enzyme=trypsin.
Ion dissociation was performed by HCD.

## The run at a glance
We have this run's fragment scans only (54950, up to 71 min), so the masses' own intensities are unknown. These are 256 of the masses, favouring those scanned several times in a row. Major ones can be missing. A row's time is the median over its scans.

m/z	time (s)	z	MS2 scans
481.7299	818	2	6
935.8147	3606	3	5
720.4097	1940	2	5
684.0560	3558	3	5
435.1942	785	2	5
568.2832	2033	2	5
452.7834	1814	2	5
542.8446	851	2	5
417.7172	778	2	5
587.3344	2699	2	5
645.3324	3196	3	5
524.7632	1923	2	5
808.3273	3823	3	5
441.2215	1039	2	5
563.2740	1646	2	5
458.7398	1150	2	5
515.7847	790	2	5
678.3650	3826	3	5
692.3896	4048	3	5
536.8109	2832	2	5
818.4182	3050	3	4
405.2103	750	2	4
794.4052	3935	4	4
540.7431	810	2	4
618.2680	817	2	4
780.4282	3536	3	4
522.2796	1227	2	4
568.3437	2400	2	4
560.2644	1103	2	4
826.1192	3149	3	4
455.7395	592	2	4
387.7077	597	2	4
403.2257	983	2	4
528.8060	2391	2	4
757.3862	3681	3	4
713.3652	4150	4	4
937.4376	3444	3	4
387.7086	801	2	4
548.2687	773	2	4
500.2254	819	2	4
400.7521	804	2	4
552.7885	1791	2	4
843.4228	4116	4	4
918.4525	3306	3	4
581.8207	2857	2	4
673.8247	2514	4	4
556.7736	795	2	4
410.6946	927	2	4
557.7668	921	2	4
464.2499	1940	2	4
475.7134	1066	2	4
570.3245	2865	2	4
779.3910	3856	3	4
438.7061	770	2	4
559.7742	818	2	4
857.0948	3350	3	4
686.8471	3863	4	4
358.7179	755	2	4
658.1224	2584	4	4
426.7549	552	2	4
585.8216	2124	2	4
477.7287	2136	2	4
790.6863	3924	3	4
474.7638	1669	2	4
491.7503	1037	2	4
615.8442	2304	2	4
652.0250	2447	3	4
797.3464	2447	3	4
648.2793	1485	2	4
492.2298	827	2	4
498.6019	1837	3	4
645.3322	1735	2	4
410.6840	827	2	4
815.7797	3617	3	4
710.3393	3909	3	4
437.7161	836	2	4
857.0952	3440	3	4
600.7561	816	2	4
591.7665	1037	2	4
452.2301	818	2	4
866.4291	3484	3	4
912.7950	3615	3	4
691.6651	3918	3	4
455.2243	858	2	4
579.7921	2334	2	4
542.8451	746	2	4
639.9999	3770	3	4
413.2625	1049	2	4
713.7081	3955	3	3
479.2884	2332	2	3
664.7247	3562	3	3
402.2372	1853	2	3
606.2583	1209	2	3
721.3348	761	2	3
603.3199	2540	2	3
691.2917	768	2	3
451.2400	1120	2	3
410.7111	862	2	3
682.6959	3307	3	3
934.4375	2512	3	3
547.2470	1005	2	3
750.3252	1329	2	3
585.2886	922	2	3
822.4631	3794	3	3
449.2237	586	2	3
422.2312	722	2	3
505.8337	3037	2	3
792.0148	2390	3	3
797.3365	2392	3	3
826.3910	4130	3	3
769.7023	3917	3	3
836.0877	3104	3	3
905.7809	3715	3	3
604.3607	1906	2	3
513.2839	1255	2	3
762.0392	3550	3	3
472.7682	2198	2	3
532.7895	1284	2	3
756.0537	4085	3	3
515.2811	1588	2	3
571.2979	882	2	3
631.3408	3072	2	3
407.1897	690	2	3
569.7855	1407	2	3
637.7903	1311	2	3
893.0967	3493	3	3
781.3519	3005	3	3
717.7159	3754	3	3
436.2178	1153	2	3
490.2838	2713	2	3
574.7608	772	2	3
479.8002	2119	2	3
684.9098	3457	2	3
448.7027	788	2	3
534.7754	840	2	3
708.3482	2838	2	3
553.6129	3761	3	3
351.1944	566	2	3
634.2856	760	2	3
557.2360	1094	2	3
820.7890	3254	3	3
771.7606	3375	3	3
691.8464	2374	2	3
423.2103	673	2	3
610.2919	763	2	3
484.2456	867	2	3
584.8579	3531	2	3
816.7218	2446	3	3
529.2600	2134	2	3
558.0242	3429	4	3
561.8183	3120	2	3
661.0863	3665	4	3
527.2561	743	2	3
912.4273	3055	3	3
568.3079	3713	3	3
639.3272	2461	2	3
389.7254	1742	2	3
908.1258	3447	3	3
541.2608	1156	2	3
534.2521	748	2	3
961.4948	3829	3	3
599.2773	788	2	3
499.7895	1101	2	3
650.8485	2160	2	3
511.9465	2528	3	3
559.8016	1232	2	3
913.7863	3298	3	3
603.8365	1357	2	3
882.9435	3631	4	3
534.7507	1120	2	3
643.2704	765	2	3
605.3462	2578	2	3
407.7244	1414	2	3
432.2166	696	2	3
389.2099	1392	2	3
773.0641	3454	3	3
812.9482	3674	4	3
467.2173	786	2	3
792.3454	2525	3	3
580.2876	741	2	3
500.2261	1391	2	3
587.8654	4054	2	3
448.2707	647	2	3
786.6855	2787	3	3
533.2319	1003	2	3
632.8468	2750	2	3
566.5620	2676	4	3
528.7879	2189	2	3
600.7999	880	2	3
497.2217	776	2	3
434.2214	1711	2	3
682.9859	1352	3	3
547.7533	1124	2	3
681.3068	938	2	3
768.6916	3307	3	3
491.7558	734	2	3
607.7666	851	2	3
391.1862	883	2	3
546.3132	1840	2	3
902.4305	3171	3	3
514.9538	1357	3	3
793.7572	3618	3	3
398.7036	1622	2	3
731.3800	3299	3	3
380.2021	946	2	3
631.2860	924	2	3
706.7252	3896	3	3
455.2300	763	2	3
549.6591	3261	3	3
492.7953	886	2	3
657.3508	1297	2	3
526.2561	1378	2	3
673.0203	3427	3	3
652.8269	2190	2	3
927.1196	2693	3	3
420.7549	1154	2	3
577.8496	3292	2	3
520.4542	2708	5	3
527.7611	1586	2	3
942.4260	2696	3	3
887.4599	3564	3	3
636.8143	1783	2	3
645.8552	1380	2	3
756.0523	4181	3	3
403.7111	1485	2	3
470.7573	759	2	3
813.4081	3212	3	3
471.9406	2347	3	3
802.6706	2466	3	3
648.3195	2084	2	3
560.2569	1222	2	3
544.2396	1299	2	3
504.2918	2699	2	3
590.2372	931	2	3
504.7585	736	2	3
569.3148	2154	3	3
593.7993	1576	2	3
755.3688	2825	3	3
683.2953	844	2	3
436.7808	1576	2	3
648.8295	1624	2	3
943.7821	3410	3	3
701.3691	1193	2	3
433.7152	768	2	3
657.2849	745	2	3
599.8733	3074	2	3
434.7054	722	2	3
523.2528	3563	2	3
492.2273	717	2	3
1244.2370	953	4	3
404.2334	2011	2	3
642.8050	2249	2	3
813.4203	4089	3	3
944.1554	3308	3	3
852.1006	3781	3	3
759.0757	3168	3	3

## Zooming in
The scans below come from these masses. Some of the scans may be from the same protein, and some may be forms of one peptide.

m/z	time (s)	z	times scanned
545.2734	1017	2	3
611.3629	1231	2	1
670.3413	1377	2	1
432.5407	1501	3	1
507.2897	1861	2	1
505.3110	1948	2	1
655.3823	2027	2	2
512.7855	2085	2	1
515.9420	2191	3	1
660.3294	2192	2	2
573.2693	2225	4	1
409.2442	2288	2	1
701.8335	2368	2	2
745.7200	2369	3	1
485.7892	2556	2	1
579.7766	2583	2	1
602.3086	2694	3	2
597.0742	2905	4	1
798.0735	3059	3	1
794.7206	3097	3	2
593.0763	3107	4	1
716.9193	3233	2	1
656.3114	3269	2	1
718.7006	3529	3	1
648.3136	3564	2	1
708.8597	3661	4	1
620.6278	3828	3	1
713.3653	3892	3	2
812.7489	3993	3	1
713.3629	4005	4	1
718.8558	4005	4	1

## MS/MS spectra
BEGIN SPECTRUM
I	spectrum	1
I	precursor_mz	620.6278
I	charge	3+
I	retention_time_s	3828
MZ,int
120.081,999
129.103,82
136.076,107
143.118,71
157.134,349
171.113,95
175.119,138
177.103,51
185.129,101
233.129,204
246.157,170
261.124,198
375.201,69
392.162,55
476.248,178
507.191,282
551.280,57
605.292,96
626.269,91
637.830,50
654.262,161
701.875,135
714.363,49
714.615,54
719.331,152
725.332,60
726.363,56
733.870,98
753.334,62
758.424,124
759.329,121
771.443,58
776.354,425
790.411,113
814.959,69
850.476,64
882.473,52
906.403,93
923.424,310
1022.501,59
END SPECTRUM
Peptide candidates:
- ALPYMDFVFGNETEAR | confident
Matched peaks:
175.119,y1
246.157,y2
375.201,y3
476.248,y4
605.292,y5
719.331,y6
776.354,y7
923.424,y8
1022.501,y9
185.129,b2
759.329,y7-NH3
906.403,y8-NH3
157.134,a2
233.129,PY-CO internal
261.124,PY internal
392.162,PYM internal
507.191,PYMD internal
654.262,PYMDF internal
753.334,PYMDFV internal
120.081,imm. F
136.076,imm. Y

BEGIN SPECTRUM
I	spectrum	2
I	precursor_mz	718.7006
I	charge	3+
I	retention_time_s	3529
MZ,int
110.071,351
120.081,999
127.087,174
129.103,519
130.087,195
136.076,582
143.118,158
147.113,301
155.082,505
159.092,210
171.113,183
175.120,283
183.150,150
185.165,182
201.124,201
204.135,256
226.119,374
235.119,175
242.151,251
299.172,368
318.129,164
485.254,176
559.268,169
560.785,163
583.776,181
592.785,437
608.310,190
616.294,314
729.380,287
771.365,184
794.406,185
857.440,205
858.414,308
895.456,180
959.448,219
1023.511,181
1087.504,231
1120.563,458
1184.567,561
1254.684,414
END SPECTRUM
Peptide candidates:
- VAQWMLQIPGATSYM[Oxidation]GSIGK | fairly confident
Matched peaks:
147.113,y1
204.135,y2
608.310,y6
771.365,y7
858.414,y8
959.448,y9
1087.504,y11
1184.567,y12
592.785,y12 2+
171.113,b2
299.172,b3
485.254,b4
616.294,b5
729.380,b6
857.440,b7
129.103,y1-H2O
130.087,y1-NH3
794.406,y8-CH4SO
895.456,y9-CH4SO
1023.511,y11-CH4SO
1120.563,y12-CH4SO
560.785,y12-CH4SO 2+
583.776,y12-H2O 2+
143.118,a2
127.087,PG-CO internal
155.082,PG internal
201.124,SI internal
226.119,PGA internal
242.151,LQ internal
318.129,WM internal
559.268,QWML internal
136.076,imm. Y
159.092,imm. W

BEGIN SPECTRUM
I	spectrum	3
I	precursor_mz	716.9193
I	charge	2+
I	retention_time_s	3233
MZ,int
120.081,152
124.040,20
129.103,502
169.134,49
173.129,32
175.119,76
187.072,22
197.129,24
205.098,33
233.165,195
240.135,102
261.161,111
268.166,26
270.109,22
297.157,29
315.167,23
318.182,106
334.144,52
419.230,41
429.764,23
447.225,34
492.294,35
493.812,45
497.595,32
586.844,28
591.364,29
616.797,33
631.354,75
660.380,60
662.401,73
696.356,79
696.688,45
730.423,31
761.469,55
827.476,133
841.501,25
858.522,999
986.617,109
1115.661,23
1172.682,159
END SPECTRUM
Peptide candidates:
- LFGEKPVAVFGIR | confident
Matched peaks:
175.119,y1
492.294,y4
591.364,y5
662.401,y6
761.469,y7
858.522,y8
429.764,y8 2+
986.617,y9
493.812,y9 2+
1115.661,y10
1172.682,y11
586.844,y11 2+
660.380,y12 2+
261.161,b2
318.182,b3
447.225,b4
841.501,y8-NH3
233.165,a2
419.230,a4
169.134,PV-CO internal
187.072,GE internal
197.129,PV internal
205.098,FG internal
268.166,PVA internal
297.157,GEK-H2O internal
315.167,GEK internal
120.081,imm. F

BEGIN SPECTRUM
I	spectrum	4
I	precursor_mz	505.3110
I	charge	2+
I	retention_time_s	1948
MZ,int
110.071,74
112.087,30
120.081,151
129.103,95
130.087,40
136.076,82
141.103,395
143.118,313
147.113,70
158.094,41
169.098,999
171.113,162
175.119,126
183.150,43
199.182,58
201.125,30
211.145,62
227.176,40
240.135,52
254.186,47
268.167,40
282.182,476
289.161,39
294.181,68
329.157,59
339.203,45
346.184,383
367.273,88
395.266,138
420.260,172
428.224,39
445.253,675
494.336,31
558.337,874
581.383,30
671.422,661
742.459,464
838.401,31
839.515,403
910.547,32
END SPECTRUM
Peptide candidates:
- VAPAIIVGGGR | confident
Matched peaks:
175.119,y1
289.161,y3
346.184,y4
445.253,y5
558.337,y6
671.422,y7
742.459,y8
839.515,y9
420.260,y9 2+
910.547,y10
171.113,b2
268.167,b3
339.203,b4
158.094,y1-NH3
329.157,y4-NH3
428.224,y5-NH3
143.118,a2
141.103,AP-CO internal
169.098,AP internal
199.182,II-CO internal
227.176,II internal
240.135,APA internal
282.182,PAI internal
395.266,PAII internal
494.336,PAIIV internal
112.087,imm. R-NH3

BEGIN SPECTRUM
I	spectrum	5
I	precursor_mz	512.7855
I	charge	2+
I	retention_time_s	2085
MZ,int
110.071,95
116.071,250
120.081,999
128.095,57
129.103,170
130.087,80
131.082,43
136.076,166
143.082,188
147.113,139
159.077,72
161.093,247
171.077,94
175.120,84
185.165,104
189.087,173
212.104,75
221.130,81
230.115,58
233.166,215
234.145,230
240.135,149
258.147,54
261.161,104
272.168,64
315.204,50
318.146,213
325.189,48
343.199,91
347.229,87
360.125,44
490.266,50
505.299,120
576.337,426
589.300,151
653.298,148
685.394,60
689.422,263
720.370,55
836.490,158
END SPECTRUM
Peptide candidates:
- STFIASAISK | confident
Matched peaks:
147.113,y1
234.145,y2
347.229,y3
505.299,y5
576.337,y6
689.422,y7
836.490,y8
189.087,b2
129.103,y1-H2O
130.087,y1-NH3
171.077,b2-H2O
318.146,b3-H2O
589.300,b6-H2O
161.093,a2
131.082,AS-CO internal
159.077,AS internal
212.104,ASA-H2O internal
230.115,ASA internal
233.166,FI-CO internal
261.161,FI internal
343.199,IASA internal
120.081,imm. F

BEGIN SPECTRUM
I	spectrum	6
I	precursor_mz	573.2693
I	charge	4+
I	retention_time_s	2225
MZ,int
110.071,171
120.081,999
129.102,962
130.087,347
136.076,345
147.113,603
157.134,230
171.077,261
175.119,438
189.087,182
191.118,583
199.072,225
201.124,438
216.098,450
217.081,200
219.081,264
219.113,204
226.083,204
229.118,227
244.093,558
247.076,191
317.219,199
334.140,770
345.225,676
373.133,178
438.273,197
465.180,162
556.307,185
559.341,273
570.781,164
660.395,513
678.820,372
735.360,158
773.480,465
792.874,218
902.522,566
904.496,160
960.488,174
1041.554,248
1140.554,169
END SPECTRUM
Peptide candidates:
- AFDMIQDLSESENKEDYKK | confident
Matched peaks:
147.113,y1
438.273,y3
1140.554,y9
570.781,y9 2+
678.820,y11 2+
735.360,y12 2+
792.874,y13 2+
219.113,b2
334.140,b3
465.180,b4
129.102,y1-H2O
130.087,y1-NH3
191.118,a2
120.081,imm. F
136.076,imm. Y

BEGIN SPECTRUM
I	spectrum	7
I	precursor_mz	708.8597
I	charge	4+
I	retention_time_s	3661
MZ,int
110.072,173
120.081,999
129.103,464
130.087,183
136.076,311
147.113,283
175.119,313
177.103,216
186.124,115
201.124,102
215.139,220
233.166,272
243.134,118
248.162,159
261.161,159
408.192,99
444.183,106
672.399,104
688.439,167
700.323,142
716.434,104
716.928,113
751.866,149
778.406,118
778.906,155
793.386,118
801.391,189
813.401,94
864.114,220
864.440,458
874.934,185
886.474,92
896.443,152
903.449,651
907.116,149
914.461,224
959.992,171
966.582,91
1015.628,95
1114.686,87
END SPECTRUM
Peptide candidates:
- LEGERDITLGFVD[Dehydrated]LLRDDFVEQDR | doubtful
- LEGERDITLGFVDLLRD[Dehydrated]DFVEQDR | doubtful
- LEGERDITLGFVDLLRDD[Dehydrated]FVEQDR | doubtful
The peaks do not settle the modification site.
Matched peaks (top candidate):
175.119,y1
793.386,y6
751.866,y12 2+
801.391,y13 2+
874.934,y14 2+
903.449,y15 2+
959.992,y16 2+
907.116,y23 3+
243.134,b2
700.323,b6
813.401,b7
914.461,b8
896.443,b8-H2O
215.139,a2
120.081,imm. F

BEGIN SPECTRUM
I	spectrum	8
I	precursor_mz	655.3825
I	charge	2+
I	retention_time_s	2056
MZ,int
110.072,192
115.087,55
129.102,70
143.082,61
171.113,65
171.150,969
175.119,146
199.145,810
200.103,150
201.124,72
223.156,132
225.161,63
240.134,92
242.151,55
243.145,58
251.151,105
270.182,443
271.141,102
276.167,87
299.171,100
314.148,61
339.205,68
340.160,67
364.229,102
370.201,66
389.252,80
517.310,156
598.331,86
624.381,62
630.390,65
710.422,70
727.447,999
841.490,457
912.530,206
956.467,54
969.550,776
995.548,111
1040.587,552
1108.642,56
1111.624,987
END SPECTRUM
Peptide candidates:
- VVAAGANPIQITR | confident
Matched peaks:
175.119,y1
276.167,y2
389.252,y3
517.310,y4
630.390,y5
727.447,y6
364.229,y6 2+
841.490,y7
912.530,y8
969.550,y9
1040.587,y10
1111.624,y11
199.145,b2
270.182,b3
710.422,y6-NH3
171.150,a2
115.087,AA-CO internal
143.082,AA internal
171.113,VA internal
200.103,AAG internal
242.151,IQ internal
271.141,AAGA internal
299.171,VAAG internal
314.148,AGAN internal
339.205,PIQ internal
340.160,GANP internal

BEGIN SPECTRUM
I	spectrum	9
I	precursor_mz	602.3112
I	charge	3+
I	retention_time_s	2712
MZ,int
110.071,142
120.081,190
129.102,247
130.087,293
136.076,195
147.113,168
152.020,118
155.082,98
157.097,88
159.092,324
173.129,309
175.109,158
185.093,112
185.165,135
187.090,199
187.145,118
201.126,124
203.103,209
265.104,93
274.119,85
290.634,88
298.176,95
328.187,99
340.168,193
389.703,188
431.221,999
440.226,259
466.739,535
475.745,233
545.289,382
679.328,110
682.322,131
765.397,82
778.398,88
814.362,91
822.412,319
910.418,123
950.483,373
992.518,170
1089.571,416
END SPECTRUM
Peptide candidates:
- TTIVDWPGLGYSDRPK | fairly confident
Matched peaks:
147.113,y1
765.397,y6
822.412,y7
992.518,y9
1089.571,y10
545.289,y10 2+
203.103,b2
129.102,y1-H2O
130.087,y1-NH3
185.093,b2-H2O
298.176,b3-H2O
175.109,a2
328.187,IVD internal
136.076,imm. Y
159.092,imm. W

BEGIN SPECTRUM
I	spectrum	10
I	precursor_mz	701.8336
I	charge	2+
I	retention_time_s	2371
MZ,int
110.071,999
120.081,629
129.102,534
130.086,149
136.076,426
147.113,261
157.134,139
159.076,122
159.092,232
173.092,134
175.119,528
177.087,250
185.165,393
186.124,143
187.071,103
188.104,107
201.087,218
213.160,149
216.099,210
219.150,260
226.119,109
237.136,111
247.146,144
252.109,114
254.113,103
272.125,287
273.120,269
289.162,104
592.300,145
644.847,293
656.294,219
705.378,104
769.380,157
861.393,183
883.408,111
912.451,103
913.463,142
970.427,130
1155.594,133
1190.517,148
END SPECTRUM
Peptide candidates:
- VLGYSSNDWYAK | fairly confident
Matched peaks:
147.113,y1
883.408,y7
970.427,y8
1190.517,y10
213.160,b2
129.102,y1-H2O
130.086,y1-NH3
185.165,a2
136.076,imm. Y
159.092,imm. W

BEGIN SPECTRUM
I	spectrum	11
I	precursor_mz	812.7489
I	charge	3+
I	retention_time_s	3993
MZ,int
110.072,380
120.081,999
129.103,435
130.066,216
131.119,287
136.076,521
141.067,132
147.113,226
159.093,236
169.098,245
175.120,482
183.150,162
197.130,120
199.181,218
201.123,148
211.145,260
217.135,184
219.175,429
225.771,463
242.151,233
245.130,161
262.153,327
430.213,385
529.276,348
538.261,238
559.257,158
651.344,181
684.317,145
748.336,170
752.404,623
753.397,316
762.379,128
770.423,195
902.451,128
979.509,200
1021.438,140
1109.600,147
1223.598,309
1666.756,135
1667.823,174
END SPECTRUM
Peptide candidates:
- IQPFGQVPAFQDENITLFESR | fairly confident
Matched peaks:
175.120,y1
262.153,y2
538.261,y4
651.344,y5
752.404,y6
979.509,y8
1223.598,y10
242.151,b2
770.423,b7
753.397,b7-NH3
1667.823,b15-NH3
430.213,QPFG internal
529.276,PFGQV internal
559.257,PAFQD internal
120.081,imm. F

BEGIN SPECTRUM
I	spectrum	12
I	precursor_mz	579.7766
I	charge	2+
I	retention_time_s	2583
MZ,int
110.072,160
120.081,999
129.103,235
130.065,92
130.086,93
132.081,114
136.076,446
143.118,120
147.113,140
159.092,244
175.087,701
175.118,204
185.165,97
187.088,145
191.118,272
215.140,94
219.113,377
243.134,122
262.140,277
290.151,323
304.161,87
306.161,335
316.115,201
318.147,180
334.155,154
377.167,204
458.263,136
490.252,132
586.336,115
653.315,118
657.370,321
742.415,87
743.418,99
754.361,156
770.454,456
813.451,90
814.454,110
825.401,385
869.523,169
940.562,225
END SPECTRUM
Peptide candidates:
- FWATYIDDK | confident
Matched peaks:
147.113,y1
262.140,y2
377.167,y3
490.252,y4
653.315,y5
754.361,y6
825.401,y7
334.155,b2
129.103,y1-H2O
130.086,y1-NH3
306.161,a2
120.081,imm. F
136.076,imm. Y
159.092,imm. W
Likely also present: AFAVLANSPLR/2 at m/z 579.83, with y1 175.118, b2 219.113, b3 290.151, y5 586.336, y6 657.370, y7 770.454, y8 869.523, y9 940.562

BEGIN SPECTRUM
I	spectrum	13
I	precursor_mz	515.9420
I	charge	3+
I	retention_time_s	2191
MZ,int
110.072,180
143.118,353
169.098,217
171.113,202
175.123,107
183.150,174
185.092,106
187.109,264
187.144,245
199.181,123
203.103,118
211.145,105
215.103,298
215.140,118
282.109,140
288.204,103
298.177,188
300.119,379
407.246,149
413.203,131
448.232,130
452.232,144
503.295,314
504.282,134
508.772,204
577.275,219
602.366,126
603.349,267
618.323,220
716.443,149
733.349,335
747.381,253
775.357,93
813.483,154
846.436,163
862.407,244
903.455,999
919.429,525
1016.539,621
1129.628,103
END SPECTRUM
Peptide candidates:
- VDTTILGLDDERAK | confident
Matched peaks:
503.295,y4
618.323,y5
733.349,y6
846.436,y7
903.455,y8
452.232,y8 2+
1016.539,y9
508.772,y9 2+
1129.628,y10
215.103,b2
187.109,a2
185.092,TT-H2O internal
187.144,TI-CO internal
203.103,TT internal
215.140,TI internal
Likely also present: LGDGLESWR/2 at m/z 516.76, with b2 171.113, y3 448.232, y4 577.275, y6 747.381, y7 862.407, y8 919.429

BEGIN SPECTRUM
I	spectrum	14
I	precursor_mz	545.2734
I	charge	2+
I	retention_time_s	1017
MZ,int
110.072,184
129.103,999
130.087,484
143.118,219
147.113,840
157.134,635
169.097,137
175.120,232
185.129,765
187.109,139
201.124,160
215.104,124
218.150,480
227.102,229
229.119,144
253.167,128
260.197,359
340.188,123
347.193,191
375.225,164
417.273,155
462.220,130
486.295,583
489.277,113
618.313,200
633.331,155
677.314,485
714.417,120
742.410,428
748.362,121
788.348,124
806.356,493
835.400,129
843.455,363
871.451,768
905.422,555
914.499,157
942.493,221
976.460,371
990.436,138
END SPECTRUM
Peptide candidates:
- IAVESQDAEK | confident
Matched peaks:
147.113,y1
347.193,y3
462.220,y4
677.314,y6
806.356,y7
905.422,y8
976.460,y9
185.129,b2
129.103,y1-H2O
130.087,y1-NH3
788.348,y7-H2O
157.134,a2
201.124,VE-CO internal
229.119,VE internal

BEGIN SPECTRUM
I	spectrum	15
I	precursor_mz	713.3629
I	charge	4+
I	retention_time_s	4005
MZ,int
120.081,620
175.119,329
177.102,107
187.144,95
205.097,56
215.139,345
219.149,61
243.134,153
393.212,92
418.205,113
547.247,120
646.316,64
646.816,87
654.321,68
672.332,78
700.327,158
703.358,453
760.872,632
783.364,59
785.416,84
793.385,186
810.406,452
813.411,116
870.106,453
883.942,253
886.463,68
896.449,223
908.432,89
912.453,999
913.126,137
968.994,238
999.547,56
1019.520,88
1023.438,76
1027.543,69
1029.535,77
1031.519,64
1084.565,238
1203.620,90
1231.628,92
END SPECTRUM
Peptide candidates:
- LEGERDITLGFVDLLRDDFVEQDR | confident
Matched peaks:
175.119,y1
418.205,y3
547.247,y4
646.316,y5
793.385,y6
1023.438,y8
646.816,y10 2+
703.358,y11 2+
760.872,y12 2+
810.406,y13 2+
883.942,y14 2+
912.453,y15 2+
968.994,y16 2+
1019.520,y17 2+
870.106,y22 3+
913.126,y23 3+
243.134,b2
700.327,b6
813.411,b7
1027.543,b9
1084.565,b10
1231.628,b11
1029.535,b18 2+
896.449,b8-H2O
215.139,a2
672.332,a6
785.416,a7
999.547,a9
177.102,GF-CO internal
205.097,GF internal
120.081,imm. F

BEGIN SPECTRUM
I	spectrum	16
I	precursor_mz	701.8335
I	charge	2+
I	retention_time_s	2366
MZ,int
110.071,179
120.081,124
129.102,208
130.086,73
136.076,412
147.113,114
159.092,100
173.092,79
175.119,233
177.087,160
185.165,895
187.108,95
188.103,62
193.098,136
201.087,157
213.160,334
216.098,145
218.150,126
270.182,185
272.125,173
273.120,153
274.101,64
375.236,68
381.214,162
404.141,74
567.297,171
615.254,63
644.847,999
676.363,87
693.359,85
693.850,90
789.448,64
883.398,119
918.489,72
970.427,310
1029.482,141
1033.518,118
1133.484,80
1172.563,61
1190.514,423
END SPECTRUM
The same precursor as scan 10 and at about the same time. Shared peaks include that scan's b2, y1, y7, y8 and y10.
Peptide candidates:
- VLGYSSNDWYAK | confident
Matched peaks:
147.113,y1
218.150,y2
381.214,y3
567.297,y4
883.398,y7
970.427,y8
1133.484,y9
1190.514,y10
213.160,b2
270.182,b3
129.102,y1-H2O
130.086,y1-NH3
185.165,a2
404.141,SSND internal
136.076,imm. Y
159.092,imm. W
Likely also present: DVRDEITAEISR/2 at m/z 702.36, with y1 175.119, y3 375.236, y6 676.363, y7 789.448, y8 918.489, b9 1029.482, y9 1033.518

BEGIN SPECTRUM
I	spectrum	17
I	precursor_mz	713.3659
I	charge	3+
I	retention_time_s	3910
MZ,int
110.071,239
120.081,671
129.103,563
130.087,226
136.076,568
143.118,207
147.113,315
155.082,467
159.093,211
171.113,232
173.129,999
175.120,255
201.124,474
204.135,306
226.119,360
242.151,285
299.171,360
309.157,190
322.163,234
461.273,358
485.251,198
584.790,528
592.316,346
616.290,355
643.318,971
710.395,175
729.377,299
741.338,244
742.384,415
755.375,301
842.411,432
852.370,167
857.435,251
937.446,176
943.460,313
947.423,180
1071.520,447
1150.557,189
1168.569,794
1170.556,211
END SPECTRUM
Compared with scan 2, this peptide measures about 16.00 Da lighter. Recurring here: scan 2's b2, b3, b4, b5, b6, b7, y1 and y2. Shifted by that mass: that scan's y6 to 592.316, y7 to 755.375, y8 to 842.411, y9 to 943.460, y11 to 1071.520.
Peptide candidates:
- VAQWMLQIPGATSYMGSIGK | confident
Matched peaks:
147.113,y1
204.135,y2
461.273,y5
592.316,y6
755.375,y7
842.411,y8
943.460,y9
1071.520,y11
1168.569,y12
584.790,y12 2+
171.113,b2
299.171,b3
485.251,b4
616.290,b5
729.377,b6
857.435,b7
129.103,y1-H2O
130.087,y1-NH3
1150.557,y12-H2O
143.118,a2
155.082,PG internal
173.129,SI-CO internal
201.124,SI internal
226.119,PGA internal
242.151,LQ internal
136.076,imm. Y
159.093,imm. W

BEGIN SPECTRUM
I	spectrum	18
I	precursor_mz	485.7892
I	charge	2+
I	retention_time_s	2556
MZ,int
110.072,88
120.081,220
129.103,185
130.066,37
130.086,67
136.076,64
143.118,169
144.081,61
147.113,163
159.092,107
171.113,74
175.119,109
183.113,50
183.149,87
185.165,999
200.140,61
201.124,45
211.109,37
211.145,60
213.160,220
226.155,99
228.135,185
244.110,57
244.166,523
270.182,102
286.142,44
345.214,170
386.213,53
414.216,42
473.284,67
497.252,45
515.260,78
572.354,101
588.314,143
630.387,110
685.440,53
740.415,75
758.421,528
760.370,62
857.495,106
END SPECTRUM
Peptide candidates:
- LVGLGWTPK | confident
Matched peaks:
147.113,y1
244.166,y2
345.214,y3
588.314,y5
758.421,y7
857.495,y8
213.160,b2
270.182,b3
129.103,y1-H2O
130.086,y1-NH3
226.155,y2-H2O
740.415,y7-H2O
185.165,a2
143.118,GL-CO internal
171.113,GL internal
228.135,GLG internal
244.110,GW internal
414.216,GLGW internal
159.092,imm. W

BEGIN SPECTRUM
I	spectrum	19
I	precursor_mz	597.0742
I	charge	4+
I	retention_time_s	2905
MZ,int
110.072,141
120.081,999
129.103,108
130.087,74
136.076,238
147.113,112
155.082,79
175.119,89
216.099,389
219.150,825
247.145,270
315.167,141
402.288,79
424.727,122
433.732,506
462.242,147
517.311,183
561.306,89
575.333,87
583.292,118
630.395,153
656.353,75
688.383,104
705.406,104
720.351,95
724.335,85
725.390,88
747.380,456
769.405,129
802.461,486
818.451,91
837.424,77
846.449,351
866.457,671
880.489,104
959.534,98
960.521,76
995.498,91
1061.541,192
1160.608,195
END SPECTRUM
Peptide candidates:
- FVTNVPGVHAIGDVIPGPM[Oxidation]LAHK | fairly confident
Matched peaks:
147.113,y1
769.405,y7
866.457,y8
433.732,y8 2+
247.145,b2
561.306,b5
129.103,y1-H2O
130.087,y1-NH3
705.406,y7-CH4SO
802.461,y8-CH4SO
219.150,a2
155.082,PG internal
216.099,TN internal
315.167,VTN internal
575.333,PGVHAI internal
583.292,PGPM[Oxidation]LA internal
110.072,imm. H
120.081,imm. F

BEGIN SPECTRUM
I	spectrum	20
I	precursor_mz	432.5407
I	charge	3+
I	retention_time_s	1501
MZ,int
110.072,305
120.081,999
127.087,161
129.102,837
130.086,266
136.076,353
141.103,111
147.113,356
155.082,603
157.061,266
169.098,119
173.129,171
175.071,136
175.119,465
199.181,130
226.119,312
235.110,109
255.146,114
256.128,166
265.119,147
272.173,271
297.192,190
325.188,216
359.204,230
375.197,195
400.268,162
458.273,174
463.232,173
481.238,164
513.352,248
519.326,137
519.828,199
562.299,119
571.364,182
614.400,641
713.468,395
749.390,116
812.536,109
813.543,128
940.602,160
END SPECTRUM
Peptide candidates:
- SDEDFENALKK | tentative
Matched peaks:
147.113,y1
129.102,y1-H2O
130.086,y1-NH3
175.071,a2
120.081,imm. F

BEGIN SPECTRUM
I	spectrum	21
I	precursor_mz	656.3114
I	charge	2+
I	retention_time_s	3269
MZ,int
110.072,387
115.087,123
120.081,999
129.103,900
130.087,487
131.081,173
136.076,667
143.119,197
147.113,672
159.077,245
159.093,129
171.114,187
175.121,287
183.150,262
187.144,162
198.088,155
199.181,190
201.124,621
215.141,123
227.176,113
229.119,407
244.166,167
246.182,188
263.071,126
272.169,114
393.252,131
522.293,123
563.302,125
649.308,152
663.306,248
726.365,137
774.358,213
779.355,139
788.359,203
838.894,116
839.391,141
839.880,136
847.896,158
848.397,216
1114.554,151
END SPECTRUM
Peptide candidates:
- M[Oxidation]DGEDLLEFVK | confident
Matched peaks:
147.113,y1
246.182,y2
393.252,y3
522.293,y4
263.071,b2
129.103,y1-H2O
130.087,y1-NH3
120.081,imm. F

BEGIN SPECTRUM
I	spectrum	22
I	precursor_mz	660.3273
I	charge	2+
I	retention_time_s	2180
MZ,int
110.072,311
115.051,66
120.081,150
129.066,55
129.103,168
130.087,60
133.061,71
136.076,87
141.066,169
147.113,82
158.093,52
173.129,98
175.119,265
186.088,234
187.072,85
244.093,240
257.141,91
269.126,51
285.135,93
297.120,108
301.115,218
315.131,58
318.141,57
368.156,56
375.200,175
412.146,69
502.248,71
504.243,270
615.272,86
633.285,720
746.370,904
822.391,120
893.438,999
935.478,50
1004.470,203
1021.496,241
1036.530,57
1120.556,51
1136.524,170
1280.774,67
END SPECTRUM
Peptide candidates:
- QANALYWSPGGR | fairly confident
Matched peaks:
175.119,y1
822.391,y7
935.478,y8
1120.556,y10
158.093,y1-NH3
297.120,b3-NH3
368.156,b4-NH3
136.076,imm. Y
Likely also present: GGADQFIEEAER/2 at m/z 661.30, with b2 115.051, b3 186.088, b4 301.115, y3 375.200, y4 504.243, y5 633.285, y6 746.370, y7 893.438, y8 1021.496, y9 1136.524

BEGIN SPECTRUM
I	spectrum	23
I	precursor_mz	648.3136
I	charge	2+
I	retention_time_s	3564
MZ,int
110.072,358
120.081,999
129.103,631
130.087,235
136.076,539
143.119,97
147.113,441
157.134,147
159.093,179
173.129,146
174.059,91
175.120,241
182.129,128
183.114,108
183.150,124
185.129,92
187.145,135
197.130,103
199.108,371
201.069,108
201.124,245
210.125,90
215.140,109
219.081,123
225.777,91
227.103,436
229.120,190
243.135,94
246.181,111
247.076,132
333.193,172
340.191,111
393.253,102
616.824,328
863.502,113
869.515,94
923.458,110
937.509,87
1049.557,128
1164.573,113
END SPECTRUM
Relative to scan 21, this peptide measures about 16.00 Da lighter. Shared peaks include scan 21's y1, y2 and y3. Shifted by that mass: scan 21's b2 to 247.076.
Peptide candidates:
- MDGEDLLEFVK | confident
Matched peaks:
147.113,y1
246.181,y2
393.253,y3
863.502,y7
1049.557,y9
1164.573,y10
247.076,b2
129.103,y1-H2O
130.087,y1-NH3
219.081,a2
120.081,imm. F

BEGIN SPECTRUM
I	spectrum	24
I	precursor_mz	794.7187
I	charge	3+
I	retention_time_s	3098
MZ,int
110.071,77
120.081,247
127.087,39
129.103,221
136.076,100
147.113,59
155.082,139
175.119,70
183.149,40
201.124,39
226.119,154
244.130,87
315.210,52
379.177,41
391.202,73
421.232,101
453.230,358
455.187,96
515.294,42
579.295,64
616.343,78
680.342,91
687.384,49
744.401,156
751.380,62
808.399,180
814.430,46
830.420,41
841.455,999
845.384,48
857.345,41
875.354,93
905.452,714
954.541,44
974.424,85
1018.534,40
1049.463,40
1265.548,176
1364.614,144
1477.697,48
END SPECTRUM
Peptide candidates:
- DKFPGANDFGSEVIPGATSLGM[Oxidation]R | confident
Matched peaks:
175.119,y1
379.177,y3
579.295,y5
680.342,y6
751.380,y7
808.399,y8
905.452,y9
453.230,y9 2+
1018.534,y10
244.130,b2
391.202,b3
845.384,b8
1049.463,b10
1265.548,b12
1364.614,b13
1477.697,b14
515.294,y5-CH4SO
616.343,y6-CH4SO
687.384,y7-CH4SO
744.401,y8-CH4SO
841.455,y9-CH4SO
421.232,y9-CH4SO 2+
954.541,y10-CH4SO
226.119,b2-H2O
127.087,PG-CO internal
155.082,PG internal
201.124,SL internal
455.187,PGAND internal
120.081,imm. F

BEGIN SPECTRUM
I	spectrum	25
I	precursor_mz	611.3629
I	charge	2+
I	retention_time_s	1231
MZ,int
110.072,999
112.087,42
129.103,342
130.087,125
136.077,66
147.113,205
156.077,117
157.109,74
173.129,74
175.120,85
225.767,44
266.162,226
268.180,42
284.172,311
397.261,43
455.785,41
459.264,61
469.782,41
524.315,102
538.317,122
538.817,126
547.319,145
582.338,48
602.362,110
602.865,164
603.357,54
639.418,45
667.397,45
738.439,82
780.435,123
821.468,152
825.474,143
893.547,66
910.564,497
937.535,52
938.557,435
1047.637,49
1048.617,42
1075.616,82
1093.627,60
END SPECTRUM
Peptide candidates:
- RKPWVASLHK | confident
Matched peaks:
147.113,y1
284.172,y2
397.261,y3
937.535,y8
667.397,b5
738.439,b6
825.474,b7
938.557,b8
469.782,b8 2+
1075.616,b9
538.317,b9 2+
129.103,y1-H2O
130.087,y1-NH3
266.162,y2-H2O
524.315,y9-H2O 2+
268.180,b2-NH3
910.564,a8
602.362,precursor-H2O 2+
110.072,imm. H
112.087,imm. R-NH3
538.817,b9 2+ M+1
602.865,precursor-H2O 2+ M+1

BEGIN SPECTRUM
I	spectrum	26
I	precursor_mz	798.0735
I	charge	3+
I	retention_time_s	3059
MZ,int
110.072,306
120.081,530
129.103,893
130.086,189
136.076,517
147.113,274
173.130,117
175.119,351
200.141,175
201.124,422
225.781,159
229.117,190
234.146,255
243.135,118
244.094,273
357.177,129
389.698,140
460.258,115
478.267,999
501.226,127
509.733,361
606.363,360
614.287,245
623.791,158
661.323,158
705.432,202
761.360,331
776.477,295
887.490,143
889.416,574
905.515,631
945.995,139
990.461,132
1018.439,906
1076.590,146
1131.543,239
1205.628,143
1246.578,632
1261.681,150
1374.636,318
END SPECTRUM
Peptide candidates:
- DLGRGDFQELDQIEAVKPFSK | confident
Matched peaks:
147.113,y1
234.146,y2
478.267,y4
606.363,y5
705.432,y6
776.477,y7
905.515,y8
1261.681,y11
229.117,b2
614.287,b6
761.360,b7
889.416,b8
509.733,b9 2+
1131.543,b10
1246.578,b11
623.791,b11 2+
1374.636,b12
129.103,y1-H2O
130.086,y1-NH3
460.258,y4-H2O
887.490,y8-H2O
501.226,b9-NH3 2+
201.124,a2
243.135,EL internal
244.094,DQ internal
357.177,LDQ internal
120.081,imm. F

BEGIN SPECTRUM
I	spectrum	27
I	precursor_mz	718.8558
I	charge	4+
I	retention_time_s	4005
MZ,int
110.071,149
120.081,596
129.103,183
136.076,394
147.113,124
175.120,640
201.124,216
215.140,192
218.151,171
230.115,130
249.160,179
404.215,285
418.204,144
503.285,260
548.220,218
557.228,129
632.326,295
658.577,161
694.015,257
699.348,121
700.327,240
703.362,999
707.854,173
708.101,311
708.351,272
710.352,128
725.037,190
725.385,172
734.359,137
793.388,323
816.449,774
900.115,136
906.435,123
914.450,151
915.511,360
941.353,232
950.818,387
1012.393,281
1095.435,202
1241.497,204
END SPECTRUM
Peptide candidates:
- LEGERDITLGFVDLLRDDFVEQDR with a sodium ion in place of a proton (+21.982 Da) (unlocalised) | tentative
Matched peaks:
175.120,y1
418.204,y3
793.388,y6
703.362,y11 2+
725.037,y18 3+
700.327,b6
914.450,b8
734.359,b13 2+
694.015,b18 3+
900.115,b23 3+
215.140,a2
120.081,imm. F

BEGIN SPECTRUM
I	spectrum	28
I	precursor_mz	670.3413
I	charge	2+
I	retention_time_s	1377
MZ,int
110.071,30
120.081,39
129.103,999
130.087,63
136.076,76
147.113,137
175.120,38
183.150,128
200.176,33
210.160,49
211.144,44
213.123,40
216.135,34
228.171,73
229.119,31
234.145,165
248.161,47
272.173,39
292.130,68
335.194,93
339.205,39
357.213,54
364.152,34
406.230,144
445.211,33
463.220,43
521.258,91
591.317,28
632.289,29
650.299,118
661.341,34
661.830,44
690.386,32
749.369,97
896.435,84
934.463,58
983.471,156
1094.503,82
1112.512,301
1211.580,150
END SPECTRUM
Peptide candidates:
- KVESFVEDATSK | confident
Matched peaks:
147.113,y1
234.145,y2
335.194,y3
406.230,y4
521.258,y5
650.299,y6
749.369,y7
896.435,y8
983.471,y9
1112.512,y10
1211.580,y11
228.171,b2
357.213,b3
591.317,b5
690.386,b6
129.103,y1-H2O
130.087,y1-NH3
216.135,y2-H2O
632.289,y6-H2O
1094.503,y10-H2O
210.160,b2-H2O
211.144,b2-NH3
339.205,b3-H2O
200.176,a2
661.341,precursor-H2O 2+
661.830,precursor-NH3 2+
229.119,VE internal
364.152,ESF internal
463.220,VESF internal
120.081,imm. F

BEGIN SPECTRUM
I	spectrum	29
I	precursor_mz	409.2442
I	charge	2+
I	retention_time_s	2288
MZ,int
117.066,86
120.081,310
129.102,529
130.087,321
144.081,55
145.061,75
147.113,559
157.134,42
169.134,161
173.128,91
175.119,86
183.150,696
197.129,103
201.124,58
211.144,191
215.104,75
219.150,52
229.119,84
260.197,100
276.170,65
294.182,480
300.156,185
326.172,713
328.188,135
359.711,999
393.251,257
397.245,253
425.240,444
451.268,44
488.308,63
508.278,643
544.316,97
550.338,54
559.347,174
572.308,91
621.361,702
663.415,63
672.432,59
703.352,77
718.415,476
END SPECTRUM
Peptide candidates:
- VPIDVFK | fairly confident
Matched peaks:
147.113,y1
294.182,y2
393.251,y3
508.278,y4
621.361,y5
718.415,y6
359.711,y6 2+
197.129,b2
425.240,b4
129.102,y1-H2O
130.087,y1-NH3
276.170,y2-H2O
169.134,a2
397.245,a4
183.150,PI-CO internal
201.124,ID-CO internal
211.144,PI internal
215.104,DV internal
229.119,ID internal
326.172,PID internal
328.188,IDV internal
572.308,PIDVF internal
120.081,imm. F

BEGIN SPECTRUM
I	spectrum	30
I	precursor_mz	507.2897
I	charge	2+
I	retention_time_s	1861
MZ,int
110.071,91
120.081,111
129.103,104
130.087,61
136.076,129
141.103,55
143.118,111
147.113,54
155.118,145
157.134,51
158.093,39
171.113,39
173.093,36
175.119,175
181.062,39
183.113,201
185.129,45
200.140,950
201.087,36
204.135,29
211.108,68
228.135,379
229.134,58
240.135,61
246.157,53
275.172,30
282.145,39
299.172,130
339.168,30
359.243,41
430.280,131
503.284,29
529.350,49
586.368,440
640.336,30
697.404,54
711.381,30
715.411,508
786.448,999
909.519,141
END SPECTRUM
Peptide candidates:
- NLAEGVALAR | confident
Matched peaks:
175.119,y1
246.157,y2
359.243,y3
430.280,y4
529.350,y5
586.368,y6
715.411,y7
786.448,y8
228.135,b2
299.172,b3
158.093,y1-NH3
697.404,y7-H2O
211.108,b2-NH3
282.145,b3-NH3
200.140,a2
143.118,VA-CO internal
157.134,LA-CO internal
171.113,VA internal
173.093,AE-CO internal
185.129,LA internal
201.087,AE internal

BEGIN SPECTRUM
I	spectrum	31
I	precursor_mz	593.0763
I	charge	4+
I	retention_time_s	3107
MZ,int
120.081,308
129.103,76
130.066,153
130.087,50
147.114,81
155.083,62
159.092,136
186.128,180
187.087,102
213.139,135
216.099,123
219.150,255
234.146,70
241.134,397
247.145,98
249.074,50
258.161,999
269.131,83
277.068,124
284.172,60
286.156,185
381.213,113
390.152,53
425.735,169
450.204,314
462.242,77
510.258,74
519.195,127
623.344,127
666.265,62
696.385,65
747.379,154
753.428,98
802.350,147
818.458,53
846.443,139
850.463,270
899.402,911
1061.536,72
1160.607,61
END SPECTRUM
Against scan 19, this peptide measures about 15.99 Da lighter. Shared peaks include that scan's b2 and y1. Moved by the same mass, divided by the ion's charge: that scan's y8 to 850.463, y8 2+ to 425.735.
Peptide candidates:
- FVTNVPGVHAIGDVIPGPMLAHK | fairly confident
Matched peaks:
147.114,y1
284.172,y2
696.385,y6
850.463,y8
425.735,y8 2+
247.145,b2
129.103,y1-H2O
130.087,y1-NH3
1160.607,y11-NH3
219.150,a2
120.081,imm. F

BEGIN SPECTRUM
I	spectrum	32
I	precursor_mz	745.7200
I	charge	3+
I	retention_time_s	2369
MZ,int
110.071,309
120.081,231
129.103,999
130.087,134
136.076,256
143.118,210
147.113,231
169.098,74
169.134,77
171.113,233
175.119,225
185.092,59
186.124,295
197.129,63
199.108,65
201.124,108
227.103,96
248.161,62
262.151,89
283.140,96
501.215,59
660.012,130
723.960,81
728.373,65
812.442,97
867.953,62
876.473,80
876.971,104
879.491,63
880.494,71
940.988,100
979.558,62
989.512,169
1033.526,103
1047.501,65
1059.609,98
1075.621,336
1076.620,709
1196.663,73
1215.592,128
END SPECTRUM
Peptide candidates:
- VASPEQAQEVHAAVRDWLTK | fairly confident
Matched peaks:
147.113,y1
248.161,y2
1059.609,y9
1196.663,y10
812.442,y14 2+
876.473,y15 2+
940.988,y16 2+
989.512,y17 2+
660.012,y17 3+
171.113,b2
129.103,y1-H2O
130.087,y1-NH3
867.953,y15-NH3 2+
143.118,a2
110.071,imm. H
876.971,y15 2+ M+1

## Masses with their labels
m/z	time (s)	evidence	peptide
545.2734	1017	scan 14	IAVESQDAEK
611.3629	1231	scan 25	RKPWVASLHK
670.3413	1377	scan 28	KVESFVEDATSK
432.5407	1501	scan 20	SDEDFENALKK (uncertain)
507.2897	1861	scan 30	NLAEGVALAR
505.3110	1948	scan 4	VAPAIIVGGGR
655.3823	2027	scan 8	VVAAGANPIQITR
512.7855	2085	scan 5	STFIASAISK
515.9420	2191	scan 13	VDTTILGLDDERAK
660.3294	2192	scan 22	QANALYWSPGGR
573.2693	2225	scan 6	AFDMIQDLSESENKEDYKK
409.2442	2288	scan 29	VPIDVFK
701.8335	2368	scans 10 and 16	VLGYSSNDWYAK
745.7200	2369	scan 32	VASPEQAQEVHAAVRDWLTK
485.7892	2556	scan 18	LVGLGWTPK
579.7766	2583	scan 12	FWATYIDDK
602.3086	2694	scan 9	TTIVDWPGLGYSDRPK
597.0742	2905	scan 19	FVTNVPGVHAIGDVIPGPM[Oxidation]LAHK
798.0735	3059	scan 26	DLGRGDFQELDQIEAVKPFSK
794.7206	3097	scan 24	DKFPGANDFGSEVIPGATSLGM[Oxidation]R
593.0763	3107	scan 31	FVTNVPGVHAIGDVIPGPMLAHK
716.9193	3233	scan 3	LFGEKPVAVFGIR
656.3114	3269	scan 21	M[Oxidation]DGEDLLEFVK
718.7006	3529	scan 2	VAQWMLQIPGATSYM[Oxidation]GSIGK
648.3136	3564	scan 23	MDGEDLLEFVK
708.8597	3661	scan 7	LEGERDITLGFVD[Dehydrated]LLRDDFVEQDR (only a guess)
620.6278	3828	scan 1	ALPYMDFVFGNETEAR
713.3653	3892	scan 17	VAQWMLQIPGATSYMGSIGK
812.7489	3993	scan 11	IQPFGQVPAFQDENITLFESR
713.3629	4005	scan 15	LEGERDITLGFVDLLRDDFVEQDR
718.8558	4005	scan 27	LEGERDITLGFVDLLRDDFVEQDR plus a sodium ion in place of a proton (+21.982 Da), site not determined (only a guess)